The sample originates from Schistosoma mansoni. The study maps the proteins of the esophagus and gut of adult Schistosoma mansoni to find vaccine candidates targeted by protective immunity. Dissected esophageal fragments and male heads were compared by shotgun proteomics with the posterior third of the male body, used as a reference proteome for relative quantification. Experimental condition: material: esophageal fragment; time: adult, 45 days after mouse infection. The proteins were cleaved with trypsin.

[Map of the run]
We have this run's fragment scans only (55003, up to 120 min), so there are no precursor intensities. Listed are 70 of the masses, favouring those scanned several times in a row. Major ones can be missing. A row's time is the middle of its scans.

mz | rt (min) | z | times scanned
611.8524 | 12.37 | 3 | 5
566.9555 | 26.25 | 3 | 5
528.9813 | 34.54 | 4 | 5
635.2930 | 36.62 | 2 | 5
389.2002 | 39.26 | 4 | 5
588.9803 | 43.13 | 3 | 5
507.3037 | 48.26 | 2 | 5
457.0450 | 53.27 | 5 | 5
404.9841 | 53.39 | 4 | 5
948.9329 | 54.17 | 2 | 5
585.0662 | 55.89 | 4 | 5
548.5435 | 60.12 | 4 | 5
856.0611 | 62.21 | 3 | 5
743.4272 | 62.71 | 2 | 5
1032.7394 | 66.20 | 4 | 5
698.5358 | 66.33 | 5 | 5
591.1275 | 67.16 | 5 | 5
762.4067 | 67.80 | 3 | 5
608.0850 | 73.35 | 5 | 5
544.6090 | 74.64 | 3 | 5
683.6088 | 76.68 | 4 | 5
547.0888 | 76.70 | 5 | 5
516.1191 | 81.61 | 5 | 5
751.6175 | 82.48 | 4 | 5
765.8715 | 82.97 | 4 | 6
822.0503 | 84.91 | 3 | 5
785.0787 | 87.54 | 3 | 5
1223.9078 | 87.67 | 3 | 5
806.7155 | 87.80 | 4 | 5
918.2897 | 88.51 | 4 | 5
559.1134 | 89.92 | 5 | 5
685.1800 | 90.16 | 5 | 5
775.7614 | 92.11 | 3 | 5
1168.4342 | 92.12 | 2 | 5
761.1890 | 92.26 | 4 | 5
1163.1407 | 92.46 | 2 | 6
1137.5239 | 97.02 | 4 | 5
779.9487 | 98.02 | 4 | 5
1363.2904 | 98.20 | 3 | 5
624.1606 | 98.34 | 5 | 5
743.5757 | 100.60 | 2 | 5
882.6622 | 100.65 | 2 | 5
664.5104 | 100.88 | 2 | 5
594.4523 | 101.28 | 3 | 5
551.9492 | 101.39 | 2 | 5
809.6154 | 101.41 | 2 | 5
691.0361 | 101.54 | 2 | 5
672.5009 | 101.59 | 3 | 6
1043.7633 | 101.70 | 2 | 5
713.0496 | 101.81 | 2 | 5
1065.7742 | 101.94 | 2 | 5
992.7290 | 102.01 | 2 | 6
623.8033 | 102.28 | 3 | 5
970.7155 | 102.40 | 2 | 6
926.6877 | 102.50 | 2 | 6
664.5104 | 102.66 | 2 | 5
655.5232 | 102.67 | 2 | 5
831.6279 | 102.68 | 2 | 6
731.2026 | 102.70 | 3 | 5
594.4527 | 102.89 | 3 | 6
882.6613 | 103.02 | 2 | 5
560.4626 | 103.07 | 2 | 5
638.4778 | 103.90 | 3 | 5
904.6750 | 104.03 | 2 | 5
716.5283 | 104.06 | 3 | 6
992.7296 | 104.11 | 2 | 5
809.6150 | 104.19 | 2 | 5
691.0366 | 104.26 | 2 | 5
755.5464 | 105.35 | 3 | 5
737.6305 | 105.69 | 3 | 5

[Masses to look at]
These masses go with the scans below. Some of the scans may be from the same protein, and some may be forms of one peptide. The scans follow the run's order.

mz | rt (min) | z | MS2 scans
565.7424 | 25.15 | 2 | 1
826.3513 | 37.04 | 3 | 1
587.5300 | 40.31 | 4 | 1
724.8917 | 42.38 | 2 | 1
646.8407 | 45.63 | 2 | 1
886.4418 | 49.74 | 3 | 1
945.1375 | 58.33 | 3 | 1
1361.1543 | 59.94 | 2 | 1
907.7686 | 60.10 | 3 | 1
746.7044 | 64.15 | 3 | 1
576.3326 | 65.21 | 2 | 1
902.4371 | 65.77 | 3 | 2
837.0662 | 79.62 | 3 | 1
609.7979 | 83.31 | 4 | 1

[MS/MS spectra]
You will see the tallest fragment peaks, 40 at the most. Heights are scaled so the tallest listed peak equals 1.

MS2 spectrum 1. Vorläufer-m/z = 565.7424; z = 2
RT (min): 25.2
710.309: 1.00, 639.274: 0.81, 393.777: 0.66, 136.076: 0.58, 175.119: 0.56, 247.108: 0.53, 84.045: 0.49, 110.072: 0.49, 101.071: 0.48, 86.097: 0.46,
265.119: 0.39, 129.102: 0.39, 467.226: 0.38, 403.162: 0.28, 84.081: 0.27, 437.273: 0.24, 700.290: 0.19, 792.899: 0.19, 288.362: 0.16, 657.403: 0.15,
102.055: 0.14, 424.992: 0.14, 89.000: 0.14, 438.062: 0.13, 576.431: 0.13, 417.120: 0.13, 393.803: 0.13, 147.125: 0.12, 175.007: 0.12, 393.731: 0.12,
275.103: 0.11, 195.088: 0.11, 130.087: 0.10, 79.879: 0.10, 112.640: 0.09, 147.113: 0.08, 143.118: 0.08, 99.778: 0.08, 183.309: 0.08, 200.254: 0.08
Likeliest peptide: EYQAGDYER (98%)
Fragment assignments: 710.309: y6, 639.274: y5, 136.076: imm Y, 175.119: y1, 84.045: imm E-H2O, 101.071: imm Q, 265.119: a2, 467.226: y3, 403.162: b3-H2O, 102.055: a1, 275.103: b2-H2O

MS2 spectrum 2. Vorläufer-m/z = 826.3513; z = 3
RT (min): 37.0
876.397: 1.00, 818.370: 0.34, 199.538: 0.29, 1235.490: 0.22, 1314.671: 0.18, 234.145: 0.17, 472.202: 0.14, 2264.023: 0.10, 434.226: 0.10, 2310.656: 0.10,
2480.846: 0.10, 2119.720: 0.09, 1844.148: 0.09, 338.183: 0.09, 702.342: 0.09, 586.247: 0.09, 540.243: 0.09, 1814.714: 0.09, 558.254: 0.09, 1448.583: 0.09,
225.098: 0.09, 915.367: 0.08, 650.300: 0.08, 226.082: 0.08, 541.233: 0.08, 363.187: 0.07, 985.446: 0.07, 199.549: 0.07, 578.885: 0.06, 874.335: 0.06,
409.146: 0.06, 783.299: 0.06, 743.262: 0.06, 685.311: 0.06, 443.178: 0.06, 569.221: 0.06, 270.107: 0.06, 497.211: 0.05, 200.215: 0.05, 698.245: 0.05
Likeliest peptide: ENSNLPGTTDNVDDEPESEAESK (90%)
Fragment assignments: 876.397: y8, 1235.490: y11, 234.145: y2, 472.202: internal PGTTD, 434.226: y4, 586.247: internal PGTTDN, 540.243: b5-H2O, 558.254: b5, 650.300: y6, 226.082: b2-H2O, 363.187: y3, 443.178: internal EPES

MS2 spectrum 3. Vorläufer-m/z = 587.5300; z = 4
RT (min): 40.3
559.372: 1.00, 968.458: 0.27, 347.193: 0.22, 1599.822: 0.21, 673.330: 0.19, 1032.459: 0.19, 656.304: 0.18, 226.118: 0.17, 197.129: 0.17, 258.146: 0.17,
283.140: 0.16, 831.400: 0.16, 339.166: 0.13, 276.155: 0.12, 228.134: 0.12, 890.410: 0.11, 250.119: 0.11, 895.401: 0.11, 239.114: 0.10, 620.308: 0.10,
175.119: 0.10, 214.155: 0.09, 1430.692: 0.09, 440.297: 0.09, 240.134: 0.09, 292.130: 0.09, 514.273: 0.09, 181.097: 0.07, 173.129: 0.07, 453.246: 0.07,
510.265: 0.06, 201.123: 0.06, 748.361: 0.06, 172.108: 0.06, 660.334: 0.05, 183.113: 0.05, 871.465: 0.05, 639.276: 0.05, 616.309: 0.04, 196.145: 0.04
Likeliest peptide: GPQLNYYQLTHHM(ox)QC(cam)LAEK (99%)
Fragment assignments: 968.458: y8-CH4SO, 347.193: y3, 673.330: b6, 1032.459: y8, 656.304: b6-NH3, 258.146: y2-H2O, 283.140: b3, 831.400: y7-CH4SO, 276.155: y2, 895.401: y7, 620.308: y5, 453.246: internal PQLN, 510.265: b5, 748.361: y6, 616.309: internal PQLNY

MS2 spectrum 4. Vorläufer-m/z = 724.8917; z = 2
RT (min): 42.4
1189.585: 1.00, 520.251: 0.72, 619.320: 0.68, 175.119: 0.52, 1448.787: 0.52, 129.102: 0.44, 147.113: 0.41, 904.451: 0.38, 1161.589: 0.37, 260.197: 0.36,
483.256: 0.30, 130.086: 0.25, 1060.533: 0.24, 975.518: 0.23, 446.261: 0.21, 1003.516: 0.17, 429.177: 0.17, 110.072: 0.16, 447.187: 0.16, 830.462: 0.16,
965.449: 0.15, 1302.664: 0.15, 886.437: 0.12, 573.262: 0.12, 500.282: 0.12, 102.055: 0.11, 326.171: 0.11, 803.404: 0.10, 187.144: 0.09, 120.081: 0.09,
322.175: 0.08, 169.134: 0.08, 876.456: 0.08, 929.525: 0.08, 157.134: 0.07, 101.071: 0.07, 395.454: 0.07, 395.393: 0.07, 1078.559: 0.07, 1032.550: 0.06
Likeliest peptide: RFTDVPSTVGELK (99%)
Fragment assignments: 1189.585: b11, 520.251: b4, 619.320: b5, 129.102: y1-H2O, 147.113: y1, 904.451: b8, 1161.589: a11, 260.197: y2, 130.086: y1-NH3, 1060.533: b10, 975.518: a9, 446.261: y4, 1003.516: b9, 830.462: y8, 1302.664: b12, 886.437: b8-H2O, 102.055: imm E, 803.404: b7, 120.081: imm F, 876.456: a8, 929.525: y9, 1032.550: a10

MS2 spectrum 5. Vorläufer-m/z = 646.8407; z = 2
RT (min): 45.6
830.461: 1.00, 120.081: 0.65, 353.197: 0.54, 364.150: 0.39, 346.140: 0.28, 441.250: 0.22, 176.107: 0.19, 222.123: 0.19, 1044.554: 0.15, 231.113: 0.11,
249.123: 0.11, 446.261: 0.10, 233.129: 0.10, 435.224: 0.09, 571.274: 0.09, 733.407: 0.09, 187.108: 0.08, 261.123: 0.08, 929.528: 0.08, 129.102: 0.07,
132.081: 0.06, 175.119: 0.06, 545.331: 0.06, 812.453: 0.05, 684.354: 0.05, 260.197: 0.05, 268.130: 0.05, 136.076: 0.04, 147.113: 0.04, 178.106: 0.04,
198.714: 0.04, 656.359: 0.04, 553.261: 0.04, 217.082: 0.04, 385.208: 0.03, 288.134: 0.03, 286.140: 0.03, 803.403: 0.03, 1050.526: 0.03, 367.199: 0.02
Compared with scan 4, the neutral mass is about 156.10 Da lighter. The peaks in common include scan 4's y1, y2, y4, y8 and y9. Shifted by that mass: that scan's b4 to 364.150 (b3 here).
Likeliest peptide: FTDVPSTVGELK (99%)
Fragment assignments: 830.461: y8, 120.081: imm F, 364.150: b3, 346.140: b3-H2O, 1044.554: y10, 231.113: b2-H2O, 249.123: b2, 446.261: y4, 571.274: internal PSTVGE, 733.407: y7, 929.528: y9, 129.102: y1-H2O, 545.331: y5, 812.453: y8-H2O, 260.197: y2, 268.130: internal PST-H2O, 147.113: y1, 217.082: internal TD, 385.208: internal VPST, 286.140: internal PST

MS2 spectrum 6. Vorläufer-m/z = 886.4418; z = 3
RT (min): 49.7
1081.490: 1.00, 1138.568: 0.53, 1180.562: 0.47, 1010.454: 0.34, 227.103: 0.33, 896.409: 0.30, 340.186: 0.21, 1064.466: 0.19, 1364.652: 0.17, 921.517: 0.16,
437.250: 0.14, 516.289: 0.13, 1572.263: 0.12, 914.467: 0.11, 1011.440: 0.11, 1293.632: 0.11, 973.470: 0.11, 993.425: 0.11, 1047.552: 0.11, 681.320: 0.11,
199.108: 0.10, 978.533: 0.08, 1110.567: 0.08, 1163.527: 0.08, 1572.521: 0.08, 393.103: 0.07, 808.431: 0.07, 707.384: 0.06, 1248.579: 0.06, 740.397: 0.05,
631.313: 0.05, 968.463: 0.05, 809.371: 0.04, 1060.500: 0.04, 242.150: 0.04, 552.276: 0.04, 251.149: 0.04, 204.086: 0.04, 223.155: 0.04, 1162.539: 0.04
Likeliest peptide: VAASQLHTLGC(cam)PELVANSQEDYVR (99%)
Fragment assignments: 1081.490: y9, 1138.568: b11, 1180.562: y10, 1010.454: y8, 227.103: internal PE, 896.409: y7, 340.186: internal PEL, 1064.466: y9-NH3, 1364.652: b13, 921.517: b9, 437.250: y3, 1293.632: y11, 993.425: y8-NH3, 681.320: y5, 199.108: internal PE-CO, 978.533: b10, 1110.567: a11, 1163.527: y10-NH3, 808.431: b8, 707.384: b7, 809.371: y6, 242.150: b3, 552.276: y4, 251.149: internal LH, 223.155: internal LH-CO, 1162.539: y10-H2O

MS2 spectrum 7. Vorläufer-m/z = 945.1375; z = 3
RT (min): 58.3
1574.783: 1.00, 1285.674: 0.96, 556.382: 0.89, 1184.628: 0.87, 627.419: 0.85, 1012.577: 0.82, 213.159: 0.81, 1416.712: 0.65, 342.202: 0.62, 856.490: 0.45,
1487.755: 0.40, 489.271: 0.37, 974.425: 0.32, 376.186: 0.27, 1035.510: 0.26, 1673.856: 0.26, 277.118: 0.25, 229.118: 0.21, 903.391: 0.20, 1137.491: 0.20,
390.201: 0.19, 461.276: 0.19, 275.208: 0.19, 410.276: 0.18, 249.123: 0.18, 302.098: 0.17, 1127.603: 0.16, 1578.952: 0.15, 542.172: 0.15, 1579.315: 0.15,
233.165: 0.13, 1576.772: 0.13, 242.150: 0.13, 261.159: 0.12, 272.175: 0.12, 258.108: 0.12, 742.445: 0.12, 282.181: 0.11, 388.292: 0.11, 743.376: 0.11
Likeliest peptide: IVEFLQEDGEVSAMTGDGVNDAPALKK (99%)
Fragment assignments: 1574.783: y16, 1285.674: y13, 556.382: y5, 1184.628: y12, 627.419: y6, 1012.577: y10, 213.159: b2, 1416.712: y14, 342.202: b3, 856.490: y8, 1487.755: y15, 489.271: b4, 376.186: internal VEF, 1673.856: y17, 277.118: internal EF, 229.118: internal VE, 390.201: internal EFL, 461.276: a4, 275.208: y2, 410.276: internal PALK, 249.123: internal EF-CO, 302.098: internal EDG, 1127.603: y11, 233.165: internal FL-CO, 242.150: internal LQ, 261.159: internal FL, 258.108: internal QE, 742.445: y7, 282.181: internal PAL, 388.292: y3

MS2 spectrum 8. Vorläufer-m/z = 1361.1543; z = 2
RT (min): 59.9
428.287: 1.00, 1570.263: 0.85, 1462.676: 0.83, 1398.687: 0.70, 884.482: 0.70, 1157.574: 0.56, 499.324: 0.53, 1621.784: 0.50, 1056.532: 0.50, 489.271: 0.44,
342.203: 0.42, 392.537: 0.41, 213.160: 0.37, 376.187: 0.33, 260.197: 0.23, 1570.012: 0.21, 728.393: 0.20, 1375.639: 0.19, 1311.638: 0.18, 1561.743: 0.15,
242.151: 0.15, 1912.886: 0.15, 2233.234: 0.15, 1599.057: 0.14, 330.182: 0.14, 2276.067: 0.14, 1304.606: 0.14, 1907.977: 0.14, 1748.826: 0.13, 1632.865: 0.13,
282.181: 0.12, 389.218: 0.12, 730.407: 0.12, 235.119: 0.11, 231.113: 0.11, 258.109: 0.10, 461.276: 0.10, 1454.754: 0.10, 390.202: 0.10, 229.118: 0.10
Compared with scan 7, this peptide measures about 112.10 Da lighter. The peaks in common include that scan's b2, b3 and b4. Shifted by that mass: scan 7's y14 to 1304.606 (y13 here), y15 to 1375.639 (y14 here), y16 to 1462.676 (y15 here), y17 to 1561.743 (y16 here).
Likeliest peptide: IVEFLQEDGEVSAM(ox)TGDGVNDAPALK (99%)
Fragment assignments: 428.287: y4, 1462.676: y15, 1398.687: y15-CH4SO, 884.482: y9, 1157.574: y12, 499.324: y5, 1056.532: y11, 489.271: b4, 342.203: b3, 213.160: b2, 376.187: internal VEF, 260.197: y2, 728.393: y7, 1375.639: y14, 1561.743: y16, 242.151: internal LQ, 1304.606: y13, 282.181: internal PAL, 389.218: internal FLQ, 730.407: b6, 258.109: internal QE, 461.276: a4, 390.202: internal EFL, 229.118: internal VE

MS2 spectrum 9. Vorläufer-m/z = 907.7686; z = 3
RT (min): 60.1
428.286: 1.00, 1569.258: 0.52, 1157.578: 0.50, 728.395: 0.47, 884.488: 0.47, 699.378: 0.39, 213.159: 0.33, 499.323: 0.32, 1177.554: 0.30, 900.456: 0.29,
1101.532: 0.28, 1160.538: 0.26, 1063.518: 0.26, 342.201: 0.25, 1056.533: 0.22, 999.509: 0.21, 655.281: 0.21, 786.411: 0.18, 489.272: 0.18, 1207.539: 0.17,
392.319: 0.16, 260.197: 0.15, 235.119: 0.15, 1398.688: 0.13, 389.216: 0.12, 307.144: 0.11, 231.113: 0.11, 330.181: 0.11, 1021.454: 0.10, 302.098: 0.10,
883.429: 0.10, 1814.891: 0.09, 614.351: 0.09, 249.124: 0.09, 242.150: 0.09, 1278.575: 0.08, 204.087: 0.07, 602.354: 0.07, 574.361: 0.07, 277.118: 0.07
Same neutral mass as scan 8, at another charge and at about the same time. Shared peaks include that scan's b4, y2, y4, y5, y7, y9, y11 and y12.
Likeliest peptide: IVEFLQEDGEVSAM(ox)TGDGVNDAPALK (99%)
Fragment assignments: 428.286: y4, 1157.578: y12, 728.395: y7, 884.488: y9, 213.159: b2, 499.323: y5, 1160.538: b10, 342.201: b3, 1056.533: y11, 999.509: y10, 489.272: b4, 260.197: y2, 1398.688: y15-CH4SO, 302.098: internal EDG, 614.351: y6, 242.150: internal LQ, 602.354: b5, 574.361: a5, 277.118: internal EF
Probably co-isolated: FTVVPHQYEPSLFNYNSPNVVDR/3 at m/z 908.11, with 249.124: b2, 389.216: y3, 699.378: y6, 786.411: y7, 900.456: y8, 1063.518: y9, 1101.532: b9, 1177.554: y10

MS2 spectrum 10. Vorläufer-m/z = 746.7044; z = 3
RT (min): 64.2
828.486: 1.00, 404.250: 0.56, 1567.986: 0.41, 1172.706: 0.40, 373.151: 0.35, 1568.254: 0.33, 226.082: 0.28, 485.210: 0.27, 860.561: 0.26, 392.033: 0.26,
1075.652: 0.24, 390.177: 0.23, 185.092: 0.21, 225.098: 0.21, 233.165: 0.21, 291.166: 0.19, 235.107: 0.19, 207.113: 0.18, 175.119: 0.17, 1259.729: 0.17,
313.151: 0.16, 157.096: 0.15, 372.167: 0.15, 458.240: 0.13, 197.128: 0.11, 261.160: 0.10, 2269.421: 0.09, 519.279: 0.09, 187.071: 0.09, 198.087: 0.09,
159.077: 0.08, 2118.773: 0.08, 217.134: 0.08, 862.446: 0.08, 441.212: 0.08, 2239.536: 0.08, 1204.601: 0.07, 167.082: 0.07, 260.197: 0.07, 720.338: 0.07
Likeliest peptide: QNFILFDM(ox)M(ox)THPLVDLGSK (90%)
Fragment assignments: 828.486: y8, 404.250: y4, 373.151: b3-NH3, 226.082: b2-NH3, 390.177: b3, 225.098: b2-H2O, 291.166: y3, 372.167: b3-H2O, 519.279: y5

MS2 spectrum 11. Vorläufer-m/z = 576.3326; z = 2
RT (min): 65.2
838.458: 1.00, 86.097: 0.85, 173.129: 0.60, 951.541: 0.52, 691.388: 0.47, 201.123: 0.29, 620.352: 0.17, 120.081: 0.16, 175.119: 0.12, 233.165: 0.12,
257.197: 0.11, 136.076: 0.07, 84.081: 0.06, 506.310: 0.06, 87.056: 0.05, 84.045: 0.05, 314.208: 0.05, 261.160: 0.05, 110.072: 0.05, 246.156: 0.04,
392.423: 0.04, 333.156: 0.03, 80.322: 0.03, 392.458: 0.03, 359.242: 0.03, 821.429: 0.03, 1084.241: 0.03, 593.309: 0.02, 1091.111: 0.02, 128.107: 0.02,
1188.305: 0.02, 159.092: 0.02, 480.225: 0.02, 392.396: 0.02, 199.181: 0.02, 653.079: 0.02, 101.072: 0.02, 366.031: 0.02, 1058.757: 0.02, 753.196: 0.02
Likeliest peptide: SIIFANFIAR (99%)
Fragment assignments: 838.458: y7, 86.097: imm L/I, 173.129: a2, 951.541: y8, 691.388: y6, 201.123: b2, 620.352: y5, 120.081: imm F, 175.119: y1, 233.165: internal IF-CO, 506.310: y4, 87.056: imm N, 314.208: b3, 261.160: internal IF, 246.156: y2, 333.156: internal FAN, 359.242: y3, 821.429: y7-NH3, 480.225: internal FANF

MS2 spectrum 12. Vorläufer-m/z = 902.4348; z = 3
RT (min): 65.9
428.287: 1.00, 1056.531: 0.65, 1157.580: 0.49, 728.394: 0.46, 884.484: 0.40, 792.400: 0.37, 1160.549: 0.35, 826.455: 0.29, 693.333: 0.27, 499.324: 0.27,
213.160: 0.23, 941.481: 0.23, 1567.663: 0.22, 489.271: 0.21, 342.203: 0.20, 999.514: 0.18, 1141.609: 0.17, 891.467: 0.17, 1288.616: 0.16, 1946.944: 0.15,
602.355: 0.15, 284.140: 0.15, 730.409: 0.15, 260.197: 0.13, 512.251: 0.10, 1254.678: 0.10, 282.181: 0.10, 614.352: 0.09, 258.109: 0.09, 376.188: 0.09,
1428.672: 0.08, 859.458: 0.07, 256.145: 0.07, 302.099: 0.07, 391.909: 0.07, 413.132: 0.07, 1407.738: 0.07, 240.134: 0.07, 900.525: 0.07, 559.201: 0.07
Against scan 9, the neutral mass is about 16.00 Da lighter. The peaks in common include that scan's y4, y5, y6, y7, y9, y10, y11 and y12.
Likeliest peptide: IVEFLQEDGEVSAMTGDGVNDAPALK (99%)
Fragment assignments: 428.287: y4, 1056.531: y11, 1157.580: y12, 728.394: y7, 884.484: y9, 1160.549: b10, 499.324: y5, 213.160: b2, 489.271: b4, 342.203: b3, 999.514: y10, 1288.616: y13, 602.355: b5, 730.409: b6, 260.197: y2, 282.181: internal PAL, 614.352: y6, 258.109: internal QE, 376.188: internal VEF, 1428.672: y15-H2O, 859.458: b7, 302.099: internal EDG, 240.134: internal APA

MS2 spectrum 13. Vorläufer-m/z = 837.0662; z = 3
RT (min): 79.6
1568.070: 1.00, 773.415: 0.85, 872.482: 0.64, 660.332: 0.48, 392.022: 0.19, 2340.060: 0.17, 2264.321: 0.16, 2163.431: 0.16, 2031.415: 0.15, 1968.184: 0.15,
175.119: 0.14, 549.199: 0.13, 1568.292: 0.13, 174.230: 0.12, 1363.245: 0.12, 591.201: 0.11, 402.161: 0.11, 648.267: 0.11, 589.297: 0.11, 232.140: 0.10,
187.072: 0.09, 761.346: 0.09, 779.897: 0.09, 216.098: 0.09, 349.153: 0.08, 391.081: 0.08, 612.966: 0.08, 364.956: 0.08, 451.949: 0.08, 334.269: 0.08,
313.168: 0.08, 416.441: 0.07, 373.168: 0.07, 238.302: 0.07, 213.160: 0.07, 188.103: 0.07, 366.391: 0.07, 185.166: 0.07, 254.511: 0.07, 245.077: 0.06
Likeliest peptide: (cam)-SAADM(ox)VLADDNFNSIVLAVEEGR (60%)
Fragment assignments: 773.415: y7, 872.482: y8, 660.332: y6, 175.119: y1, 549.199: b5, 402.161: b4, 648.267: b6, 589.297: y5, 232.140: y2, 187.072: internal AD, 761.346: b7, 216.098: b2, 349.153: internal FNS, 213.160: internal VL, 188.103: a2, 185.166: internal VL-CO

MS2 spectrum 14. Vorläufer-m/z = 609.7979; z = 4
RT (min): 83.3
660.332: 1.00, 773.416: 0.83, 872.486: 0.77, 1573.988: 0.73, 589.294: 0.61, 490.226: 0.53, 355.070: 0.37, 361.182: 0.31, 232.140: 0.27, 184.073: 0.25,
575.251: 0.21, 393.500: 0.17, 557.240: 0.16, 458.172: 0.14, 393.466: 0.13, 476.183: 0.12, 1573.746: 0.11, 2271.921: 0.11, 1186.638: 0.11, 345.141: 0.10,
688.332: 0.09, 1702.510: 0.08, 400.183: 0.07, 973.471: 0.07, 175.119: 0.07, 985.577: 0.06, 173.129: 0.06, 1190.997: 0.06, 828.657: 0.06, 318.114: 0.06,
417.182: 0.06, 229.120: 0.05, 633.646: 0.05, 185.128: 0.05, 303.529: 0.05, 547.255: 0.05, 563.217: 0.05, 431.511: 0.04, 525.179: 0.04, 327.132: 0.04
Likeliest peptide: SAADMVLADDNFNSIVLAVEEGR (99%)
Fragment assignments: 660.332: y6, 773.416: y7, 872.486: y8, 589.294: y5, 490.226: y4, 361.182: y3, 232.140: y2, 575.251: b6, 557.240: b6-H2O, 458.172: b5-H2O, 476.183: b5, 1186.638: y11, 345.141: b4, 688.332: b7, 175.119: y1, 985.577: y9, 318.114: internal ADM, 417.182: internal ADMV, 229.120: internal VE, 185.128: internal LA, 547.255: a6, 327.132: b4-H2O

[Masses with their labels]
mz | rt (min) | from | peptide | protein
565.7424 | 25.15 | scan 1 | EYQAGDYER | protein O-GlcNAc transferase (G4VCM2)
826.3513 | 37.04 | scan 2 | ENSNLPGTTDNVDDEPESEAESK | Trans-golgi protein gmx33-related (G4VF21)
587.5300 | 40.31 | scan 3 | GPQLNYYQLTHHM(ox)QC(cam)LAEK | Calcium-transporting ATPase (A0A5K4EN06)
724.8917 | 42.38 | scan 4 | RFTDVPSTVGELK | Calcium-transporting ATPase (A0A5K4EN06)
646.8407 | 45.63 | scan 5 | FTDVPSTVGELK | Calcium-transporting ATPase (A0A5K4EN06)
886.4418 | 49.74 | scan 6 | VAASQLHTLGC(cam)PELVANSQEDYVR | protein O-GlcNAc transferase (G4VCM2)
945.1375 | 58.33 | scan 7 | IVEFLQEDGEVSAMTGDGVNDAPALKK | Calcium-transporting ATPase (A0A5K4EN06)
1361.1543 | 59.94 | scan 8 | IVEFLQEDGEVSAM(ox)TGDGVNDAPALK | Calcium-transporting ATPase (A0A5K4EN06)
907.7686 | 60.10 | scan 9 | IVEFLQEDGEVSAM(ox)TGDGVNDAPALK | Calcium-transporting ATPase (A0A5K4EN06)
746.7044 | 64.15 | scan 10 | QNFILFDM(ox)M(ox)THPLVDLGSK | Trans-golgi protein gmx33-related (G4VF21)
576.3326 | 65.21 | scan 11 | SIIFANFIAR | Ras-related GTP binding rag A,B/gtr1 (G4V5J2)
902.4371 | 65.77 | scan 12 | IVEFLQEDGEVSAMTGDGVNDAPALK | Calcium-transporting ATPase (A0A5K4EN06)
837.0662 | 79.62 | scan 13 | (cam)-SAADM(ox)VLADDNFNSIVLAVEEGR (uncertain) | Calcium-transporting ATPase (A0A5K4EN06), if the peptide is right
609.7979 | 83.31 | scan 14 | SAADMVLADDNFNSIVLAVEEGR | Calcium-transporting ATPase (A0A5K4EN06)

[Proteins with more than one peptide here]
- Scans 1 and 6: 2 peptides of protein O-GlcNAc transferase (G4VCM2). These scans cover residues 41-49 and 971-994 of its 1063 residues.
- Scans 2 and 10: 2 peptides of Trans-golgi protein gmx33-related (G4VF21). These scans cover residues 17-39 and 174-192 of its 280 residues.
- Scans 3, 4, 5, 7, 8, 9, 12 and 14: 6 peptides of Calcium-transporting ATPase (A0A5K4EN06). These scans cover residues 696-722, 738-760, 871-889 and 1048-1060 of its 1060 residues. Scan 13 may belong here too.